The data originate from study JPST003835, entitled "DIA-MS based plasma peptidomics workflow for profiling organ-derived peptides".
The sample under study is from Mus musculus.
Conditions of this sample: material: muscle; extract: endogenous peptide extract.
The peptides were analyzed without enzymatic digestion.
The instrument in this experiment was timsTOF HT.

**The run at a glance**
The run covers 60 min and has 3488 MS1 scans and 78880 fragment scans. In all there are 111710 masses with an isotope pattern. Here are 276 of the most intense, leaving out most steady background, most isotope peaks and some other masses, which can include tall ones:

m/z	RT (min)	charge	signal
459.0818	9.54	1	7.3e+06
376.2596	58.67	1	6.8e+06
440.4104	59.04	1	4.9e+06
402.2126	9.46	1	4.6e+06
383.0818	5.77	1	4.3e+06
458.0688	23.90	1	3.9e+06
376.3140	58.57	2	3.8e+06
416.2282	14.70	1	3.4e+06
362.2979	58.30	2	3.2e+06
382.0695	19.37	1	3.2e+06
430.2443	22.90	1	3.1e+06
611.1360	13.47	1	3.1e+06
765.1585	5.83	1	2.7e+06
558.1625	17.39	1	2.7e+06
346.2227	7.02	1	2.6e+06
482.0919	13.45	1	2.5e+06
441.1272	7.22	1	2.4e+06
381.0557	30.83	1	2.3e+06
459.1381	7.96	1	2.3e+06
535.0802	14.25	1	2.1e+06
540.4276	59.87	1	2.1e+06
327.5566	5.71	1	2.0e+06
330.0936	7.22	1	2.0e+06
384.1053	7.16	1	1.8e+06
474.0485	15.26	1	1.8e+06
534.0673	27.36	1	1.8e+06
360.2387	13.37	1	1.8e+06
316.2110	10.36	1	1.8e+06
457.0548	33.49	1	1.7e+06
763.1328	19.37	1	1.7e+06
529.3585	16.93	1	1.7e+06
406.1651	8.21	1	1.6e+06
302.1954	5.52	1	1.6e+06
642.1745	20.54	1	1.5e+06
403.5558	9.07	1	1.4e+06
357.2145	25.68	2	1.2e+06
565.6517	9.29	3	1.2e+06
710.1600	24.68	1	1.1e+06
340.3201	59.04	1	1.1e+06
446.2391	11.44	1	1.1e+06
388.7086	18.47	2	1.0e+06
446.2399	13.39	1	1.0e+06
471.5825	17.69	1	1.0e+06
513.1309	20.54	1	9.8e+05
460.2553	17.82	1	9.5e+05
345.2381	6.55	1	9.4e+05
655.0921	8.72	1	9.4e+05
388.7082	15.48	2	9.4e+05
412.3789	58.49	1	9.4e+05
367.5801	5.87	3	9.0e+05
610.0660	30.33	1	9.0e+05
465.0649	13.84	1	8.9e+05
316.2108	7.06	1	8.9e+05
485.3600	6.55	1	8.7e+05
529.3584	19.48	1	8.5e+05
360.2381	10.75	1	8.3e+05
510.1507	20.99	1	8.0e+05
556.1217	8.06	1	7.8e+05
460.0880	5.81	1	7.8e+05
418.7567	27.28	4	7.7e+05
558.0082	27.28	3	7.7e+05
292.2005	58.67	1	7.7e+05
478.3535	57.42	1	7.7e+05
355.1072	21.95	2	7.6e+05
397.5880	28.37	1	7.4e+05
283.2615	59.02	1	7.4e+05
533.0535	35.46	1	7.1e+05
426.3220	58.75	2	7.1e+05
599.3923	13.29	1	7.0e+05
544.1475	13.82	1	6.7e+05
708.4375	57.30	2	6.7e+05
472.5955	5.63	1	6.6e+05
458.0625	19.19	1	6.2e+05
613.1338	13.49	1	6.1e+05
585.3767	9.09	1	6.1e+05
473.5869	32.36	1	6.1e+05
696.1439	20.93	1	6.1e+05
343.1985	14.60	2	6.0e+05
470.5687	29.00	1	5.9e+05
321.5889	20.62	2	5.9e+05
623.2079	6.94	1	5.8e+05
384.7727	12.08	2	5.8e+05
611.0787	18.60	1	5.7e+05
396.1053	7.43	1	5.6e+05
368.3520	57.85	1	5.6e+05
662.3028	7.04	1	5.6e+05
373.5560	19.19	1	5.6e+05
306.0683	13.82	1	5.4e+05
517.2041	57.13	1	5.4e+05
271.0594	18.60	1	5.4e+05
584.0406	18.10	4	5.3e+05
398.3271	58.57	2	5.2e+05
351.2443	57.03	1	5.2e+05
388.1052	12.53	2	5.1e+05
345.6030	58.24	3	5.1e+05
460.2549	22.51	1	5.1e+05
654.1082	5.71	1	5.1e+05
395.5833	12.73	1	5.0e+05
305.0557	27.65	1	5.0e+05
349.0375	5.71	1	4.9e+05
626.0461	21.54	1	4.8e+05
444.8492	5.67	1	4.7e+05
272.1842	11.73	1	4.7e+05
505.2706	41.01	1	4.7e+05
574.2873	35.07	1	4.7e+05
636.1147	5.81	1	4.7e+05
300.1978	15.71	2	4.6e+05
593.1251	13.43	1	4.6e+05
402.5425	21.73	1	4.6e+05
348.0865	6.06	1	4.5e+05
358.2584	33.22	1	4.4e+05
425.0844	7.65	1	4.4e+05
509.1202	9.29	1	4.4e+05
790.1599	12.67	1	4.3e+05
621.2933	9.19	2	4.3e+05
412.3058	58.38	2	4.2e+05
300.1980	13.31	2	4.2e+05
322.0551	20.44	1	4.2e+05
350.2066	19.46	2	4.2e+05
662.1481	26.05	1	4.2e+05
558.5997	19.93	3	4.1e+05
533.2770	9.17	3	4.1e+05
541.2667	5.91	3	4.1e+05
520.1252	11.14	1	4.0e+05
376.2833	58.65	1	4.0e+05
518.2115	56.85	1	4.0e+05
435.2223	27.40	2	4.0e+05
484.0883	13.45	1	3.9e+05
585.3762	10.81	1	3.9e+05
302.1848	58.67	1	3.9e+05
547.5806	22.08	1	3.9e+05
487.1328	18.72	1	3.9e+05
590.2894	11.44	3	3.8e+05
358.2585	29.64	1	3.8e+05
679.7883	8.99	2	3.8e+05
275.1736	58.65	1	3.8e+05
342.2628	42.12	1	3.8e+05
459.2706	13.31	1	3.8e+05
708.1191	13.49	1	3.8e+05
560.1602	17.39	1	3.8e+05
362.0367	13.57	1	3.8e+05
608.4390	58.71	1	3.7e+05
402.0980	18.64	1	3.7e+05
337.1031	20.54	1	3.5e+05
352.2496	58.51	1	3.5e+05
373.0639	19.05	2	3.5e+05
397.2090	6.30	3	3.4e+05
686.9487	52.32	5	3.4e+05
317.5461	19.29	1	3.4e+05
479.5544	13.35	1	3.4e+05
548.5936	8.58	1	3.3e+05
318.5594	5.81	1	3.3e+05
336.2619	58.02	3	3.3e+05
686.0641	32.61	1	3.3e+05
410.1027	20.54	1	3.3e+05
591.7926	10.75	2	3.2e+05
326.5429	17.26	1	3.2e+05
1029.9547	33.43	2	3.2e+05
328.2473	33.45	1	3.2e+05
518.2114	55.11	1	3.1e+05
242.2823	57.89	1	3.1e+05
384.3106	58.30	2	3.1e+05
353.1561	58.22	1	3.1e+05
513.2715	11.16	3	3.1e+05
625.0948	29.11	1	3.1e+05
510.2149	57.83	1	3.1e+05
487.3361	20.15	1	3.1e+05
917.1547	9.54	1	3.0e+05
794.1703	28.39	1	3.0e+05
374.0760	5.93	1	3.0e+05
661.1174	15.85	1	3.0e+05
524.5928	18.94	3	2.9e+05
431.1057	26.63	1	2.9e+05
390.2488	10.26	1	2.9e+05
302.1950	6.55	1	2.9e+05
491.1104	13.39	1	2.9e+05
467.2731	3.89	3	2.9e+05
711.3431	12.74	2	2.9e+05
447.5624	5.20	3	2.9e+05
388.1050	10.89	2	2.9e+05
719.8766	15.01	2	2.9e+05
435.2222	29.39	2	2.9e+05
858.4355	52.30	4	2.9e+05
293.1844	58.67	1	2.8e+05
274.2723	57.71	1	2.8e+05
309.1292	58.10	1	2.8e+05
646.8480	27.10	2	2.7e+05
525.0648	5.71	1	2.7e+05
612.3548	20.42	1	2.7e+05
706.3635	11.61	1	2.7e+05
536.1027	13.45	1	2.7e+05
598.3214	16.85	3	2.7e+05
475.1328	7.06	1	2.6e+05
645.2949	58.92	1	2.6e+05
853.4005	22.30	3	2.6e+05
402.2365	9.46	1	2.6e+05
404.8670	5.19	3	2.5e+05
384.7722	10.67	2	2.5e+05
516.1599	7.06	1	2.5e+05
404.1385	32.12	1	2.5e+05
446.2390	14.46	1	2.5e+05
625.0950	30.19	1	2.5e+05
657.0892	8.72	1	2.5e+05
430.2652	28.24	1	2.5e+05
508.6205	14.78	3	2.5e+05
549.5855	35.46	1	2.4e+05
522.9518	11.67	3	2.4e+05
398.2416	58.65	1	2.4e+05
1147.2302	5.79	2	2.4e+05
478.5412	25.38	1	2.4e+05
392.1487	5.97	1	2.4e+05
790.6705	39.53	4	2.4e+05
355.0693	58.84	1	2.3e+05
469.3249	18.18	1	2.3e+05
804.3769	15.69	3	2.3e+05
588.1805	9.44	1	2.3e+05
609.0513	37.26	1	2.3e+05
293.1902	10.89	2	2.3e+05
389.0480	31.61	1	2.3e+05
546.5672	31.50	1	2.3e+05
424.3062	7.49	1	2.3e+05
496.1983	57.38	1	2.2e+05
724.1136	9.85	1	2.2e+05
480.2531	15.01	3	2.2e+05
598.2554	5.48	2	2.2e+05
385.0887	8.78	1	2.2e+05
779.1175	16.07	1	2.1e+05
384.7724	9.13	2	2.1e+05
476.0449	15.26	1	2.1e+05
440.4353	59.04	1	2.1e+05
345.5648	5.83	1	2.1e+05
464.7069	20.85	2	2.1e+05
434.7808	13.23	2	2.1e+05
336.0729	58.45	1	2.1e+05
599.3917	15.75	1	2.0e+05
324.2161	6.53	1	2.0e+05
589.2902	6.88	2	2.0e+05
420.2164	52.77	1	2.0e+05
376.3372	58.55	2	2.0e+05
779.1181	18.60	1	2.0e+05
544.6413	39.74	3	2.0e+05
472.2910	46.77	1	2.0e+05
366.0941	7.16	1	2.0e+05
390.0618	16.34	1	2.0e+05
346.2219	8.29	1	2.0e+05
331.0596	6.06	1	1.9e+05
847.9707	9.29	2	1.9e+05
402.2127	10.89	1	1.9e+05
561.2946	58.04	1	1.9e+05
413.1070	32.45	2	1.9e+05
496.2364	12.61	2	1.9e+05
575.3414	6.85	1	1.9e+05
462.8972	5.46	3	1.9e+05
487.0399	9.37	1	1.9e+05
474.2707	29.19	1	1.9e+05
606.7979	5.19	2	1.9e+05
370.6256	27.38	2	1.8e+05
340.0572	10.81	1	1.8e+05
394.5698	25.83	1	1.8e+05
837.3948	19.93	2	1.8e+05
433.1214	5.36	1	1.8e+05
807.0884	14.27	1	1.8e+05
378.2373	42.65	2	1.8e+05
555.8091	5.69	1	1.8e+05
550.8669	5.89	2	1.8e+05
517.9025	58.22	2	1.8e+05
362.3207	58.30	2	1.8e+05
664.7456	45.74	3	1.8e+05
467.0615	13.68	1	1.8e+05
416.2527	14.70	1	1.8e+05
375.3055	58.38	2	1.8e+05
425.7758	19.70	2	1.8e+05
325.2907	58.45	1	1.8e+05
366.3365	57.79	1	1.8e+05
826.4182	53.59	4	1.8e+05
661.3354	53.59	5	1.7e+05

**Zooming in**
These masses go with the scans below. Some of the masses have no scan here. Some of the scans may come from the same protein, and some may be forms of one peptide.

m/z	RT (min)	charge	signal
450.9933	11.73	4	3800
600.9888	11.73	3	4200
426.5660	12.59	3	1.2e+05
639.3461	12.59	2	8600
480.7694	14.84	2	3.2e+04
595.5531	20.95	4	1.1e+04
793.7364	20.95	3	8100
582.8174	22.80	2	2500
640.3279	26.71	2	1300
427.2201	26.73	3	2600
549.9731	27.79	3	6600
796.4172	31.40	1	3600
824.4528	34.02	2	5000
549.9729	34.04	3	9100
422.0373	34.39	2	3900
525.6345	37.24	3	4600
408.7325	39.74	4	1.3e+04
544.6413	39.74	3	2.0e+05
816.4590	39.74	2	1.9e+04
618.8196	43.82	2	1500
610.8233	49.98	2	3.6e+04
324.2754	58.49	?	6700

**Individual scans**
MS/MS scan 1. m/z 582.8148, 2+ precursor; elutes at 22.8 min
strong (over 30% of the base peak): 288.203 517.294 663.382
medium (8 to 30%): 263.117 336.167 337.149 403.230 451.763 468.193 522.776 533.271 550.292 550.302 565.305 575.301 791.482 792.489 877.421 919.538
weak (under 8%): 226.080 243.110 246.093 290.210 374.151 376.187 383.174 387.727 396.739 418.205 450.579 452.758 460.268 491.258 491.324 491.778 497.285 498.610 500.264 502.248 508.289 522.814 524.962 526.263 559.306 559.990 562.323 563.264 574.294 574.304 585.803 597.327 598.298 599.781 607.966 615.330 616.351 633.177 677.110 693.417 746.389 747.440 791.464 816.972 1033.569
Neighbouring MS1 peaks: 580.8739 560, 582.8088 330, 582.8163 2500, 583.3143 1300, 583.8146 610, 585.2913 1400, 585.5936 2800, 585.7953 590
Ranked matches:
1. MNQKLFDLR [very strong]
Identified fragments:
- y2, 288.20
- y3, 403.23
- y4, 550.30
- y5, 663.38
- y6, 791.48
- y7, 919.54
- y7²⁺, 460.27
- y8, 1033.57
- y8²⁺, 517.29
- b2, 246.09
- b3, 374.15
- b4, 502.25
- b5, 615.33
- b7, 877.42
- y4-NH3, 533.27
- y6-NH3²⁺, 387.73
- y7-NH3²⁺, 451.76
- y8-H2O²⁺, 508.29
- b4-NH3²⁺, 243.11
- b5-H2O, 597.33
- b5-NH3, 598.30
- precursor-NH3²⁺, 574.30
- int LFD, 376.19

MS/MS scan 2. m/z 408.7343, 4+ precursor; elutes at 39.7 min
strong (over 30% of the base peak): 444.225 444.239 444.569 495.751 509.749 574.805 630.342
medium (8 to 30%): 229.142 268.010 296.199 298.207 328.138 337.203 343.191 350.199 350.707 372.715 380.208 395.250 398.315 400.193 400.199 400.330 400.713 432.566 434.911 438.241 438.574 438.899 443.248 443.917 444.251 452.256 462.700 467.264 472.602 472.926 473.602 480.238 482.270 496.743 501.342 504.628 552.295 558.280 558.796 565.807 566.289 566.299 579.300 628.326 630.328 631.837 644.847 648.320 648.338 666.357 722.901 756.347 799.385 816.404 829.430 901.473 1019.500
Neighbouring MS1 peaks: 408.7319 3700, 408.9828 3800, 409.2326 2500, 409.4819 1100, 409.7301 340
Ranked matches:
1. RVRMSADAMLKALLG [strong]
Identified fragments:
- y5, 501.34
- b5, 630.34
- b7, 816.40
- b8²⁺, 444.23
- b9²⁺, 509.75
- b10²⁺, 566.29
- b12³⁺, 444.24
- b3-NH3, 395.25
- b7-NH3, 799.39
- b7-NH3²⁺, 400.20
- b12³⁺ 13C, 444.57

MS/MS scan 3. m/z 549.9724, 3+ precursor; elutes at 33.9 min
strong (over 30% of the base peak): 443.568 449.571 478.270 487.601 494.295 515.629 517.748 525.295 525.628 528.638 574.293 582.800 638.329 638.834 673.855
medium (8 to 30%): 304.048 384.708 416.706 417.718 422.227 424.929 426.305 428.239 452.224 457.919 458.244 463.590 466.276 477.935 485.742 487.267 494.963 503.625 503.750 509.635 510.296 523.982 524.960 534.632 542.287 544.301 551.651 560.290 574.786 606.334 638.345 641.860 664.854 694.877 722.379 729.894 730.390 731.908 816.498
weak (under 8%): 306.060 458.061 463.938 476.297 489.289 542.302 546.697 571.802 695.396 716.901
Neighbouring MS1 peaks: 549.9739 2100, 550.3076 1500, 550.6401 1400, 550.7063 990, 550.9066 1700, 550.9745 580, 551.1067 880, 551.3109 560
Compared with scan 2, the neutral mass is about 15.99 Da heavier. Moved by the same mass, divided by the ion's charge: that scan's b8²⁺ to 452.22, b9²⁺ to 517.75, b10²⁺ to 574.29.
Ranked matches:
1. RVRM[+15.9949]SADAMLKALLG [very strong]
Identified fragments:
- y8, 816.50
- y9²⁺, 466.28
- b7²⁺, 416.71
- b8²⁺, 452.22
- b9²⁺, 517.75
- b10²⁺, 574.29
- b11²⁺, 638.35
- b12²⁺, 673.86
- b13²⁺, 730.39
- b4-NH3, 542.29
- b12-H2O²⁺, 664.85
- precursor-CH4SO³⁺, 528.64
- precursor-NH3³⁺, 544.30

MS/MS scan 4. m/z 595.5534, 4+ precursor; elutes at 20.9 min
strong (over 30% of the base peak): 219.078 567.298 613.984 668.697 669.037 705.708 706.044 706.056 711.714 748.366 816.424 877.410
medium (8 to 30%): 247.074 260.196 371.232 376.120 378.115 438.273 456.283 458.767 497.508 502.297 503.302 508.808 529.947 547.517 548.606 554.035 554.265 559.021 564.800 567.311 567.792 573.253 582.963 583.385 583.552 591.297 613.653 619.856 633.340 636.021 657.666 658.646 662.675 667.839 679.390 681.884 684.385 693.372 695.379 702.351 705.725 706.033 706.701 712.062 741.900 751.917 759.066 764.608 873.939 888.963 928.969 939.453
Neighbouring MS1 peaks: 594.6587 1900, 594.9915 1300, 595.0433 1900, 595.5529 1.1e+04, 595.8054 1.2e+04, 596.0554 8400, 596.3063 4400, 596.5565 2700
Ranked matches:
1. DMEVKVQKSSKELEDMNQKL [very strong]
Identified fragments:
- y2, 260.20
- y4, 502.30
- y5, 633.34
- y6, 748.37
- y7, 877.41
- y11²⁺, 667.84
- y15²⁺, 888.96
- y17³⁺, 668.70
- y18³⁺, 711.71
- b2, 247.07
- b3, 376.12
- b6, 702.35
- b14²⁺, 816.42
- b15²⁺, 873.94
- b15³⁺, 582.96
- b16²⁺, 939.45
- y3-NH3, 371.23
- a2, 219.08
- precursor-NH3⁴⁺, 591.30
- int EVKV, 456.28
- y17³⁺ 13C, 669.04

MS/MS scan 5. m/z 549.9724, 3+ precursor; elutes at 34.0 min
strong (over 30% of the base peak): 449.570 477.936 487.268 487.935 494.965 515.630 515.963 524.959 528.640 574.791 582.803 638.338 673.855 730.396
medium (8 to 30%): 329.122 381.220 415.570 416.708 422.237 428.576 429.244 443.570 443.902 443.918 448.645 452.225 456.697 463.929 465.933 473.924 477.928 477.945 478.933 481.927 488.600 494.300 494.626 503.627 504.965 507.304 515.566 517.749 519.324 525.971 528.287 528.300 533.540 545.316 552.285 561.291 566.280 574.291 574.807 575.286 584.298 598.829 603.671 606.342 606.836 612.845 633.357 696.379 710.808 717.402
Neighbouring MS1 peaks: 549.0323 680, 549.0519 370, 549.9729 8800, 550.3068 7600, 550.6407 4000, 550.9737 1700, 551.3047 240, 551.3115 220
Same precursor as scan 3 and at about the same time. Recurring here: that scan's b7²⁺, b8²⁺, b9²⁺, b10²⁺, b11²⁺, b12²⁺ and b13²⁺.
Ranked matches:
1. RVRM[+15.9949]SADAMLKALLG [very strong]
Identified fragments:
- b7²⁺, 416.71
- b8²⁺, 452.23
- b9²⁺, 517.75
- b10²⁺, 574.29
- b11²⁺, 638.34
- b12²⁺, 673.86
- b13²⁺, 730.40
- precursor-CH4SO³⁺, 528.64
- b10²⁺ 13C, 574.79

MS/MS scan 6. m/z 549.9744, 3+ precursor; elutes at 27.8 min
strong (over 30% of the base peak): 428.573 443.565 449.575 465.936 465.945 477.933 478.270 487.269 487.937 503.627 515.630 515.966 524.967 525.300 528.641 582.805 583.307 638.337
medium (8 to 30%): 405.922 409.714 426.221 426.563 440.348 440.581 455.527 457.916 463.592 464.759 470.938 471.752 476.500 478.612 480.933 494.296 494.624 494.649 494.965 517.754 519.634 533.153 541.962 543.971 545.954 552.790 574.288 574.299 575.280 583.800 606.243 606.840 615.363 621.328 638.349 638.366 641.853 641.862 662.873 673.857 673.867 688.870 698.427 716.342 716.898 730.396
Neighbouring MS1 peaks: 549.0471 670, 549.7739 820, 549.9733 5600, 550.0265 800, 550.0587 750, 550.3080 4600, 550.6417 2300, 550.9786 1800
Same precursor as scan 3, but 6 min earlier. A modification may sit on another residue here, which would move the fragments between the two sites. Shared peaks include that scan's b9²⁺, b10²⁺, b11²⁺, b12²⁺ and b13²⁺.
Ranked matches:
1. RVRMSADAM[+15.9949]LKALLG [weak]
2. RVRM[+15.9949]SADAMLKALLG [very weak]
Positional isomers that this scan does not fully resolve.
Identified fragments, assuming the first:
- b9²⁺, 517.75
- b10²⁺, 574.29
- b11²⁺, 638.34
- b12²⁺, 673.86
- b13²⁺, 730.40
- b4-H2O, 525.30
- precursor-CH4SO³⁺, 528.64
- precursor-H2O³⁺, 543.97

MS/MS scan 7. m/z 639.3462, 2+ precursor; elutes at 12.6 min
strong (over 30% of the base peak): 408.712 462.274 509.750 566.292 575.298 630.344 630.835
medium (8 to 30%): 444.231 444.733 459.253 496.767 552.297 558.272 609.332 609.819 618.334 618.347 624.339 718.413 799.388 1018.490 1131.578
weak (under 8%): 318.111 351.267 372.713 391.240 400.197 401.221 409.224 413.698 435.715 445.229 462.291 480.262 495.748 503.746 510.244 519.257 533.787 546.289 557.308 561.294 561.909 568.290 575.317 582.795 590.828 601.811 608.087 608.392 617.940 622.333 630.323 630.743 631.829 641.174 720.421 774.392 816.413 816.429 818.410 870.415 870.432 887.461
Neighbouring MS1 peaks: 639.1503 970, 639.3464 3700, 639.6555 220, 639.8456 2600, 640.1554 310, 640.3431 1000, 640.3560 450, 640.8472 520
Compared with scan 2, this peptide measures about 354.23 Da lighter. Recurring here: that scan's b5, b7, b8²⁺, b9²⁺ and b10²⁺.
Ranked matches:
1. RVRMSADAMLK [very strong]
Identified fragments:
- y3, 391.24
- y4, 462.27
- y10²⁺, 561.29
- b5, 630.34
- b7, 816.41
- b7²⁺, 408.71
- b8, 887.46
- b8²⁺, 444.23
- b9, 1018.49
- b9²⁺, 509.75
- b10, 1131.58
- b10²⁺, 566.29
- y6-H2O, 630.32
- y10-H2O²⁺, 552.30
- b7-NH3, 799.39
- b7-NH3²⁺, 400.20
- b8-NH3, 870.43
- b8-NH3²⁺, 435.72
- precursor-NH3²⁺, 630.84
- int DAM, 318.11
- b8²⁺ 13C, 444.73

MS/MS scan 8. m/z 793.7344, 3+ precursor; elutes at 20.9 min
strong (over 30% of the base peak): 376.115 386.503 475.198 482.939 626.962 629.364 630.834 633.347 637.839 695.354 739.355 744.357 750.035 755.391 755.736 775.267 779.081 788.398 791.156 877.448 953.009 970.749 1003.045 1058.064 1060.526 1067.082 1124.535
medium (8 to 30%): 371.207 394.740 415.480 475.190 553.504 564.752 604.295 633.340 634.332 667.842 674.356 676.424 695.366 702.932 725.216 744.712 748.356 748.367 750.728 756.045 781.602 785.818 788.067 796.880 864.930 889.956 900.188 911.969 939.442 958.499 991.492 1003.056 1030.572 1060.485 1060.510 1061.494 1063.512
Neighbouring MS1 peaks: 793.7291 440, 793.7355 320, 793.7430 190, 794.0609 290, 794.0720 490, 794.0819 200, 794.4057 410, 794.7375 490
The same neutral mass as scan 4, at another charge and at about the same time. Shared peaks include scan 4's b3, b16²⁺, y5, y6 and y11²⁺.
Ranked matches:
1. DMEVKVQKSSKELEDMNQKL [very strong]
Identified fragments:
- y5, 633.34
- y6, 748.37
- y11²⁺, 667.84
- y16²⁺, 953.01
- y18²⁺, 1067.08
- y19³⁺, 755.39
- b3, 376.12
- b4, 475.19
- b8, 958.50
- b11²⁺, 630.83
- b12²⁺, 695.35
- b16²⁺, 939.44
- b18²⁺, 1060.51
- b19²⁺, 1124.54
- y18-H2O²⁺, 1058.06
- b15-H2O²⁺, 864.93
- precursor-NH3³⁺, 788.07
- int NQK, 371.21
- precursor-NH3³⁺ 13C, 788.40

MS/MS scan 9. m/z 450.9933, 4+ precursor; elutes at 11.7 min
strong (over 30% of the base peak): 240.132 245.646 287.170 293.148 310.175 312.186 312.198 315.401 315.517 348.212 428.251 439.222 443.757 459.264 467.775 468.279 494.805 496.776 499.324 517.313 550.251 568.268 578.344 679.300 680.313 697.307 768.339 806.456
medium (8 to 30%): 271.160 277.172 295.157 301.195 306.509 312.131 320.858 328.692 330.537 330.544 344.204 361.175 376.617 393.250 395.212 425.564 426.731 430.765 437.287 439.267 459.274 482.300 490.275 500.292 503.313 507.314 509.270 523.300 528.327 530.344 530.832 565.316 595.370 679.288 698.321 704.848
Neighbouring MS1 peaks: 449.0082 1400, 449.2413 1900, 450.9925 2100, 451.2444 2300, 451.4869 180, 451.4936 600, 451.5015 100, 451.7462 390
Ranked matches:
1. KQLHAKIDVAEEEKY [very strong]
Identified fragments:
- y2, 310.18
- y3, 439.22
- y4, 568.27
- y5, 697.31
- y6, 768.34
- b5, 578.34
- b8²⁺, 467.78
- b8³⁺, 312.19
- b9²⁺, 517.31
- y2-NH3, 293.15
- y4-H2O, 550.25
- y5-H2O, 679.29
- b2-NH3, 240.13
- b4-NH3, 490.28
- b4-NH3²⁺, 245.65
- b8-NH3²⁺, 459.26
- int AKID, 428.25

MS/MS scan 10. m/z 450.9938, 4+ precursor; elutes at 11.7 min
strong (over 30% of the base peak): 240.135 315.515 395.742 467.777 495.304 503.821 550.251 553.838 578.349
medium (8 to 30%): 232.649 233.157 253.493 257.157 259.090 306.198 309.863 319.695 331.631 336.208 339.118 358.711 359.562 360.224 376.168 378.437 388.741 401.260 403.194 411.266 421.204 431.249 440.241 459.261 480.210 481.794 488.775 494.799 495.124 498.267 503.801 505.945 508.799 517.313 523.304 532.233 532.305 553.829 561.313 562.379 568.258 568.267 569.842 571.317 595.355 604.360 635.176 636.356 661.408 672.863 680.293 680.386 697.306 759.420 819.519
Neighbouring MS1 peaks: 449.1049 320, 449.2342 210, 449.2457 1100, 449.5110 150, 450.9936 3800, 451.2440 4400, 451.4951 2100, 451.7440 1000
The same precursor as scan 9 and at about the same time. The peaks in common include that scan's b5, b8²⁺, b9²⁺, y4 and y5.
Ranked matches:
1. KQLHAKIDVAEEEKY [very strong]
Identified fragments:
- y4, 568.26
- y5, 697.31
- b2, 257.16
- b5, 578.35
- b7, 819.52
- b8²⁺, 467.78
- b9²⁺, 517.31
- y3-H2O, 421.20
- y4-H2O, 550.25
- y6-NH3²⁺, 376.17
- b2-NH3, 240.14
- b5-NH3, 561.31
- b7-H2O²⁺, 401.26
- b8-NH3²⁺, 459.26
- b9-NH3²⁺, 508.80
- b12-H2O²⁺, 672.86

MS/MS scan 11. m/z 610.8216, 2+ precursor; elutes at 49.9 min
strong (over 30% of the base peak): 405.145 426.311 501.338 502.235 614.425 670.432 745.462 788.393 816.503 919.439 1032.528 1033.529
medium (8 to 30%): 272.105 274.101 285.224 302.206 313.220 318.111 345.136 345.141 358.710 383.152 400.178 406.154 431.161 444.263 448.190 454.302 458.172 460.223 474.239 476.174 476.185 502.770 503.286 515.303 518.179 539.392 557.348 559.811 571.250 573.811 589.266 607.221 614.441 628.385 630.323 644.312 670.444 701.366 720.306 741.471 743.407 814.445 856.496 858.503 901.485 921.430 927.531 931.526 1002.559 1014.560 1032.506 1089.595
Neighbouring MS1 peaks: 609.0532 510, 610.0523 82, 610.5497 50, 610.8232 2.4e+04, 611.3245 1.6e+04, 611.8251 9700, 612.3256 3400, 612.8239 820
Ranked matches:
1. MSADAMLKALLG [very strong]
Identified fragments:
- y3, 302.21
- y5, 501.34
- y6, 614.43
- y7, 745.46
- y8, 816.50
- y9, 931.53
- y10, 1002.56
- y11, 1089.60
- b4, 405.15
- b5, 476.19
- b6, 607.22
- b7, 720.31
- b9, 919.44
- b9²⁺, 460.22
- b10, 1032.53
- b3-H2O, 272.11
- b5-H2O, 458.17
- a5, 448.19
- int DAM, 318.11
- int SADA, 345.14
- int LKAL, 426.31
- int AMLK, 444.26
- b10 13C, 1033.53

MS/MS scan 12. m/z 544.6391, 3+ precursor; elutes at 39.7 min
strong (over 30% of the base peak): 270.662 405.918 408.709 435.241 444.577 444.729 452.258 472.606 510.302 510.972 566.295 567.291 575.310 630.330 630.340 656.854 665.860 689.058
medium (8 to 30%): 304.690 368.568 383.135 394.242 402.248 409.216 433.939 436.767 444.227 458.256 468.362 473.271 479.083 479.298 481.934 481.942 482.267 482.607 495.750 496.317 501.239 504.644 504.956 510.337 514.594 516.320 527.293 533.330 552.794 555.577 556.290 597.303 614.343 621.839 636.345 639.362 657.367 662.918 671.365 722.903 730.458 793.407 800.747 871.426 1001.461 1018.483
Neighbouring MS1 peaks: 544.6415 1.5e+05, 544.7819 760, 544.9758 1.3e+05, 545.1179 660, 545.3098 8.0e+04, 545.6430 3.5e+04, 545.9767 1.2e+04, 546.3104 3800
The same neutral mass as scan 2, at another charge and at about the same time. Shared peaks include that scan's b5, b8²⁺ and b10²⁺.
Ranked matches:
1. RVRMSADAMLKALLG [strong]
Identified fragments:
- b5, 630.34
- b7²⁺, 408.71
- b8²⁺, 444.23
- b9, 1018.48
- b10²⁺, 566.30
- b12²⁺, 665.86
- b9-NH3, 1001.46
- b9-NH3²⁺, 501.24
- b12-H2O²⁺, 656.85

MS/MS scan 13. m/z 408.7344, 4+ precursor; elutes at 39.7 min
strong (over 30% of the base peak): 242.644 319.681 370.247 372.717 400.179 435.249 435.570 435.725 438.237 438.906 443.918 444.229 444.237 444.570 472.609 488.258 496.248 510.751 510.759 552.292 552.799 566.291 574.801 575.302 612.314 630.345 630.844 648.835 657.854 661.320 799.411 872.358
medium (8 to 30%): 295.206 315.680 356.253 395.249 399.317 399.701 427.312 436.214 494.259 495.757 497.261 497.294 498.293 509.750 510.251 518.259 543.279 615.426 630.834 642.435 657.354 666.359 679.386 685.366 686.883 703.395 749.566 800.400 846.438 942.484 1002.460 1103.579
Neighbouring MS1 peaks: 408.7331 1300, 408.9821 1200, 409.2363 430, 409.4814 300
The same precursor as scan 2 and at about the same time. The peaks in common include scan 2's b5, b8²⁺, b9²⁺, b10²⁺ and b12³⁺.
Ranked matches:
1. RVRMSADAMLKALLG [strong]
Identified fragments:
- b5, 630.35
- b5²⁺, 315.68
- b8²⁺, 444.23
- b9²⁺, 509.75
- b10²⁺, 566.29
- b12³⁺, 444.24
- b3-NH3, 395.25
- b7-H2O²⁺, 399.70
- b12-NH3²⁺, 657.35
- b12³⁺ 13C, 444.57
- b9²⁺ 13C, 510.25

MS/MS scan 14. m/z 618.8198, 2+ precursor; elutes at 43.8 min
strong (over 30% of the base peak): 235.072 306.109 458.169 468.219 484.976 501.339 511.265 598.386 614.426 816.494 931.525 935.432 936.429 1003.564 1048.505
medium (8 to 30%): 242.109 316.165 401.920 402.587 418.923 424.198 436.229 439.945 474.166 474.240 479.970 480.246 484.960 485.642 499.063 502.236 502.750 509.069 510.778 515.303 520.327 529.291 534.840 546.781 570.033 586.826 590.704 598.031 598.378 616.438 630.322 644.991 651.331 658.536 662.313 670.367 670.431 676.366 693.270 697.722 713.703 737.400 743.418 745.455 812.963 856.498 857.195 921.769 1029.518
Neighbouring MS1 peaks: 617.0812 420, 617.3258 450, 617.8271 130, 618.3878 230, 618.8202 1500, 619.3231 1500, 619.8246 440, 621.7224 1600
Relative to scan 11, this peptide measures about 16.00 Da heavier. The peaks in common include that scan's y5, y6, y7, y8 and y9. Shifted by that mass, divided by the ion's charge: that scan's b9 to 935.43, b9²⁺ to 468.22, b10 to 1048.51.
Ranked matches:
1. M[+15.9949]SADAMLKALLG [very strong]
Identified fragments:
- y5, 501.34
- y6, 614.43
- y7, 745.46
- y8, 816.49
- y9, 931.53
- b2, 235.07
- b3, 306.11
- b9, 935.43
- b9²⁺, 468.22
- b10, 1048.51
- b5-H2O, 474.17
- int AML, 316.17
- b9 13C, 936.43

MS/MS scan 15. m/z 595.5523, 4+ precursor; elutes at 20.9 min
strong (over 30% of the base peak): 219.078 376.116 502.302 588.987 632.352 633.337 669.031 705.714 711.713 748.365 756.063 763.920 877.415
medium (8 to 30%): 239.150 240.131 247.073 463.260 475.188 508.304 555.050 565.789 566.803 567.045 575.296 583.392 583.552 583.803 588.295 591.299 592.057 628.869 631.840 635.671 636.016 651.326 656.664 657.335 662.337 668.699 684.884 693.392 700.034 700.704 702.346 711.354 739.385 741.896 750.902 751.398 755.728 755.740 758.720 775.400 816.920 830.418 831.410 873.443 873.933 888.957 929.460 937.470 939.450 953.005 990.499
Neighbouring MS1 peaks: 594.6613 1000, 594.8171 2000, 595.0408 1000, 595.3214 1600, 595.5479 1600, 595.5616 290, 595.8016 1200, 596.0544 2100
Same neutral mass as scan 8, at another charge and at about the same time. The peaks in common include scan 8's b3, b4, b16²⁺, y5, y6 and y16²⁺.
Ranked matches:
1. DMEVKVQKSSKELEDMNQKL [very strong]
Identified fragments:
- y4, 502.30
- y5, 633.34
- y6, 748.37
- y7, 877.42
- y8, 990.50
- y12²⁺, 711.35
- y13²⁺, 775.40
- y15²⁺, 888.96
- y16²⁺, 953.01
- y16³⁺, 635.67
- y17³⁺, 668.70
- y18³⁺, 711.71
- b2, 247.07
- b3, 376.12
- b4, 475.19
- b6, 702.35
- b7, 830.42
- b15²⁺, 873.93
- b16²⁺, 939.45
- a2, 219.08
- precursor-NH3⁴⁺, 591.30
- y17³⁺ 13C, 669.03

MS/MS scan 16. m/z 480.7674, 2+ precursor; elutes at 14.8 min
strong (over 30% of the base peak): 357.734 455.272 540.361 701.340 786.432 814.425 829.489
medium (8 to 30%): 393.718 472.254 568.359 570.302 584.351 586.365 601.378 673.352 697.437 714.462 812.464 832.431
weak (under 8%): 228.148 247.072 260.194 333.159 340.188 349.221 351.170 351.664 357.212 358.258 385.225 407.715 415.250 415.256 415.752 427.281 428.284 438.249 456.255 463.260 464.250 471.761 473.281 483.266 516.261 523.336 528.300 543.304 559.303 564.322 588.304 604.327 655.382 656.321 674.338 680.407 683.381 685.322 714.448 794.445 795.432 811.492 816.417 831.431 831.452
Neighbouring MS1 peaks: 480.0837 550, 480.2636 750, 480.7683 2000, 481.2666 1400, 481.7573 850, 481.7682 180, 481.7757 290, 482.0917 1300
Ranked matches:
1. MDLRANLK [very strong]
Identified fragments:
- y2, 260.19
- y5, 601.38
- y6, 714.46
- y6²⁺, 357.73
- y7, 829.49
- y7²⁺, 415.25
- b2, 247.07
- b4, 516.26
- b6, 701.34
- b6²⁺, 351.17
- b7, 814.43
- b7²⁺, 407.72
- y3-NH3, 357.21
- y5-NH3, 584.35
- y6-NH3, 697.44
- y6-NH3²⁺, 349.22
- y7-NH3, 812.46
- a7, 786.43
- precursor-H2O²⁺, 471.76
- precursor-NH3²⁺, 472.25
- int LRAN, 455.27
- int DLRA, 456.26

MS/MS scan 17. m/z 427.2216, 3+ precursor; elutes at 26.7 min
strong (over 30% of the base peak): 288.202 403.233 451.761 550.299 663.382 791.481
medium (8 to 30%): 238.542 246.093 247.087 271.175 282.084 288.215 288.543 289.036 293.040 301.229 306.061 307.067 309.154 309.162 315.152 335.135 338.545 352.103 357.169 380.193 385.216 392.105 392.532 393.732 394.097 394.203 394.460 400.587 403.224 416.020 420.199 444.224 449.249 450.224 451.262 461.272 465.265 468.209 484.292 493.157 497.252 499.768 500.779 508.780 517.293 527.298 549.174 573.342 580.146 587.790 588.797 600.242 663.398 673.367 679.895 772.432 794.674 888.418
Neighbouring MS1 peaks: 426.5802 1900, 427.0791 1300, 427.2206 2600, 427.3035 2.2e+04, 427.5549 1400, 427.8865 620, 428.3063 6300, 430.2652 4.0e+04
Against scan 1, the neutral mass is about 115.03 Da heavier. The peaks in common include that scan's y2, y3, y4, y5, y6 and y8²⁺.
Ranked matches:
1. DMNQKLFDLR [very strong]
Identified fragments:
- y2, 288.20
- y3, 403.23
- y4, 550.30
- y5, 663.38
- y6, 791.48
- y8²⁺, 517.29
- y2-NH3, 271.18
- y3-H2O, 385.22
- y7-H2O²⁺, 451.26
- y7-NH3²⁺, 451.76
- y8-NH3²⁺, 508.78
- b5-NH3, 600.24
- b6-NH3²⁺, 357.17
- int MN, 246.09

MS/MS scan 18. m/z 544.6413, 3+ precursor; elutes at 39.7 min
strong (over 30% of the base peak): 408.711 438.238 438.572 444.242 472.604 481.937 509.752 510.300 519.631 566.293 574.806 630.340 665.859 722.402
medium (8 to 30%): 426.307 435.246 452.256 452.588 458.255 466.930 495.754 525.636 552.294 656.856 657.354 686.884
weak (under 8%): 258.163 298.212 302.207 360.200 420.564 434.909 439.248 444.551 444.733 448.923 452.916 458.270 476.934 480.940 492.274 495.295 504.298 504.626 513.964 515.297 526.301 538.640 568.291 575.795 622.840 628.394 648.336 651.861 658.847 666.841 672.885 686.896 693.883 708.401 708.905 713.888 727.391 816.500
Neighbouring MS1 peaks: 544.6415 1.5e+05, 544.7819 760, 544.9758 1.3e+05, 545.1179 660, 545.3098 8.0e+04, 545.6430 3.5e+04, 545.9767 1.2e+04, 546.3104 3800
The same precursor as scan 12 and at about the same time. Shared peaks include that scan's b7²⁺, b10²⁺ and b12²⁺.
Ranked matches:
1. RVRMSADAMLKALLG [strong]
Identified fragments:
- y3, 302.21
- y8, 816.50
- b7²⁺, 408.71
- b9²⁺, 509.75
- b10²⁺, 566.29
- b12²⁺, 665.86
- b13²⁺, 722.40
- b12-H2O²⁺, 656.86
- b12-NH3²⁺, 657.35
- b13-NH3²⁺, 713.89
- precursor-H2O³⁺, 538.64
- int ALL, 298.21
- int LKAL, 426.31

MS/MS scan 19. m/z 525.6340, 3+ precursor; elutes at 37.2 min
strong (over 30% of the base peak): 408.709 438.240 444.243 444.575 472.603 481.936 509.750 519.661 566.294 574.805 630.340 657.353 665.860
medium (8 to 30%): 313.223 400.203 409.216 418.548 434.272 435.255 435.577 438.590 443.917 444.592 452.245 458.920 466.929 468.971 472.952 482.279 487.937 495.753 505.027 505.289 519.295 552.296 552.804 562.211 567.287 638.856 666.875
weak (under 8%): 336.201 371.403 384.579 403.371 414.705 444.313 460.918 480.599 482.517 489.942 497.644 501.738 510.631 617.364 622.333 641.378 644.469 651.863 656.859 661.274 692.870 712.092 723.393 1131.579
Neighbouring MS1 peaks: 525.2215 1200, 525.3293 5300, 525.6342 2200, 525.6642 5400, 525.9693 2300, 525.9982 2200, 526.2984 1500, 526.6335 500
Compared with scan 12, this peptide measures about 57.02 Da lighter. Shared peaks include scan 12's b5, b7²⁺, b10²⁺ and b12²⁺.
Ranked matches:
1. RVRMSADAMLKALL [strong]
Identified fragments:
- y4, 444.31
- b5, 630.34
- b7²⁺, 408.71
- b9²⁺, 509.75
- b10, 1131.58
- b10²⁺, 566.29
- b12²⁺, 665.86
- b7-NH3²⁺, 400.20
- b12-H2O²⁺, 656.86
- b12-NH3²⁺, 657.35
- int LKA, 313.22

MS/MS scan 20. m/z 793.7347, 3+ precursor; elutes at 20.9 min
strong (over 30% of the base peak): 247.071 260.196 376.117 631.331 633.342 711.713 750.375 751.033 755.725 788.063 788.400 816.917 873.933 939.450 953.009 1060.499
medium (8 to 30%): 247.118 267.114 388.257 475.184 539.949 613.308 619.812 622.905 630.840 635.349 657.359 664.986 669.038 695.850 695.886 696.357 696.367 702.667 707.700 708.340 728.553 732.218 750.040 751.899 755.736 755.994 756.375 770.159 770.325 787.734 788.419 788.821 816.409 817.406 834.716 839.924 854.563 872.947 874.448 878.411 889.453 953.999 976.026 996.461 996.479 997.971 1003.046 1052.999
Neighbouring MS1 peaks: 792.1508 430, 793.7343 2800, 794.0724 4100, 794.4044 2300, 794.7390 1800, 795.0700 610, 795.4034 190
Same precursor as scan 8 and at about the same time. Recurring here: scan 8's b3, b4, b11²⁺, b16²⁺, b18²⁺, y5 and y16²⁺.
Ranked matches:
1. DMEVKVQKSSKELEDMNQKL [very strong]
Identified fragments:
- y2, 260.20
- y3, 388.26
- y5, 633.34
- y16²⁺, 953.01
- y18³⁺, 711.71
- b2, 247.07
- b3, 376.12
- b4, 475.18
- b11²⁺, 630.84
- b13²⁺, 751.90
- b14²⁺, 816.41
- b15²⁺, 873.93
- b16²⁺, 939.45
- b17²⁺, 996.48
- b18²⁺, 1060.50
- precursor-H2O³⁺, 787.73
- precursor-NH3³⁺, 788.06
- precursor-NH3³⁺ 13C, 788.40
- b14²⁺ 13C, 816.92

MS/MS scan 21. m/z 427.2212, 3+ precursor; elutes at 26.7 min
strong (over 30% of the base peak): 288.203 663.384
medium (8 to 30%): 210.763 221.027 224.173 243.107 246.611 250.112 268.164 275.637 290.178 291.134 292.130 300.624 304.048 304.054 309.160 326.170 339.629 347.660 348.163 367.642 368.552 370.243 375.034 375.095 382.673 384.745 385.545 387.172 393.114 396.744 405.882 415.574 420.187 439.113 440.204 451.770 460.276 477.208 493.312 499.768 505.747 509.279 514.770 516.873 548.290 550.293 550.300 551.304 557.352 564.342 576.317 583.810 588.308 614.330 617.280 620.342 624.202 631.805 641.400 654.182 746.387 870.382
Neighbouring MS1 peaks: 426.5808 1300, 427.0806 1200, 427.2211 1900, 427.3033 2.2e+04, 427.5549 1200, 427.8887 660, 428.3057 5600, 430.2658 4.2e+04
Same precursor as scan 17 and at about the same time. The peaks in common include scan 17's y2, y4 and y5.
Ranked matches:
1. DMNQKLFDLR [strong]
Identified fragments:
- y2, 288.20
- y4, 550.30
- y5, 663.38
- y7²⁺, 460.28
- b5, 617.28
- b5-NH3²⁺, 300.62
- int QKL, 370.24

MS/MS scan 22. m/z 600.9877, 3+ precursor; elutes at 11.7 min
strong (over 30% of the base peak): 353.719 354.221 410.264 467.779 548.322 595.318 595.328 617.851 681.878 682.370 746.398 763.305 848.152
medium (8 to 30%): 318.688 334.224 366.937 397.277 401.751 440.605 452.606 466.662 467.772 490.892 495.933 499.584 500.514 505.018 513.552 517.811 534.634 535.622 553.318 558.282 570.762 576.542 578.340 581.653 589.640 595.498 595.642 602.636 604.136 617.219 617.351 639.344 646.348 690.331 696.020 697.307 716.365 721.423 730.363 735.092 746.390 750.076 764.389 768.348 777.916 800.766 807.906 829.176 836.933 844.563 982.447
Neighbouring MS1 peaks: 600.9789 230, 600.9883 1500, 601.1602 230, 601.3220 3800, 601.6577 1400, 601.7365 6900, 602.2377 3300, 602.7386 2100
The same neutral mass as scan 9, at another charge and at about the same time. Shared peaks include that scan's b5, b8²⁺, y5 and y6.
Ranked matches:
1. KQLHAKIDVAEEEKY [very strong]
Identified fragments:
- y5, 697.31
- y6, 768.35
- y8, 982.45
- y12²⁺, 716.37
- y14²⁺, 836.93
- b5, 578.34
- b6²⁺, 353.72
- b7²⁺, 410.26
- b8²⁺, 467.78
- b11²⁺, 617.35
- b12²⁺, 681.88
- b13²⁺, 746.39
- y13-NH3²⁺, 764.39
- b7-NH3²⁺, 401.75
- precursor-NH3³⁺, 595.32

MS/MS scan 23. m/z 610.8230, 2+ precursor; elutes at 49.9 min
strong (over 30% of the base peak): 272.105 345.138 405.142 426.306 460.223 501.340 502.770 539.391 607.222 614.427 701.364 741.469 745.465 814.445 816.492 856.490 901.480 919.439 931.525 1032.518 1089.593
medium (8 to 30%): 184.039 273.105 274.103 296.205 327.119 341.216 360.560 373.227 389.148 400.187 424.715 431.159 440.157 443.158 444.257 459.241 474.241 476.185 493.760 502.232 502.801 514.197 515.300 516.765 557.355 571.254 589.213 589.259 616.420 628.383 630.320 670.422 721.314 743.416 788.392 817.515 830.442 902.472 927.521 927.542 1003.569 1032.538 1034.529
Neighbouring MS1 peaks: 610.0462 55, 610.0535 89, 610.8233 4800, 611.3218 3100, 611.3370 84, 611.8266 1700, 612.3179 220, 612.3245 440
The same precursor as scan 11 and at about the same time. The peaks in common include scan 11's b9²⁺, b10, y5, y6, y7, y8, y9 and y11.
Ranked matches:
1. MSADAMLKALLG [very strong]
Identified fragments:
- y5, 501.34
- y6, 614.43
- y7, 745.47
- y8, 816.49
- y9, 931.53
- y11, 1089.59
- b4, 405.14
- b5, 476.19
- b6, 607.22
- b9, 919.44
- b9²⁺, 460.22
- b10, 1032.52
- b10²⁺, 516.77
- b3-H2O, 272.11
- b6-H2O, 589.21
- int SAD, 274.10
- int SADA, 345.14
- int MLK, 373.23
- int ADAM, 389.15
- int LKAL, 426.31

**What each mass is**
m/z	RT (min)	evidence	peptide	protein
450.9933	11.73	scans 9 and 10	KQLHAKIDVAEEEKY	Tnni2
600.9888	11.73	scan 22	KQLHAKIDVAEEEKY	Tnni2
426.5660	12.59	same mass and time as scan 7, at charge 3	RVRMSADAMLK	Tnni2
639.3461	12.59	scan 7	RVRMSADAMLK	Tnni2
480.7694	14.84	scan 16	MDLRANLK	Tnni2 (or a close relative)
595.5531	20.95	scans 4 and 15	DMEVKVQKSSKELEDMNQKL	Tnni2
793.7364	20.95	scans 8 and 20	DMEVKVQKSSKELEDMNQKL	Tnni2
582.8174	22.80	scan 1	MNQKLFDLR	Tnni2
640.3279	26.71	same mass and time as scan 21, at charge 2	DMNQKLFDLR	Tnni2
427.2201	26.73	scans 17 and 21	DMNQKLFDLR	Tnni2
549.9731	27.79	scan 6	RVRMSADAM[+15.9949]LKALLG (site uncertain)	Tnni2
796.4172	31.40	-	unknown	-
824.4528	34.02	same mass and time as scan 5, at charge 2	RVRM[+15.9949]SADAMLKALLG	Tnni2
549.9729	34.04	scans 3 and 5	RVRM[+15.9949]SADAMLKALLG	Tnni2
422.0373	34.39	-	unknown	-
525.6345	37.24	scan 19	RVRMSADAMLKALL	Tnni2
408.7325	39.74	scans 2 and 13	RVRMSADAMLKALLG	Tnni2
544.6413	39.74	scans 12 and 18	RVRMSADAMLKALLG	Tnni2
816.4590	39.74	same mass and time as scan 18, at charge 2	RVRMSADAMLKALLG	Tnni2
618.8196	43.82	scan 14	M[+15.9949]SADAMLKALLG	Tnni2
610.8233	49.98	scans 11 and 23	MSADAMLKALLG	Tnni2
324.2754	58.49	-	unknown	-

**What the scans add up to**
- Scans 1, 2, 3, 4, 5, 6, 7, 8, 9, 10, 11, 12, 13, 14, 15, 16, 17, 18, 19, 20, 21, 22 and 23: 9 peptides of Troponin I, fast skeletal muscle (Tnni2, P13412). These scans cover residues 66-104, 114-128 and 135-142 of its 182 residues. 1 of the peptides could also come from a close relative.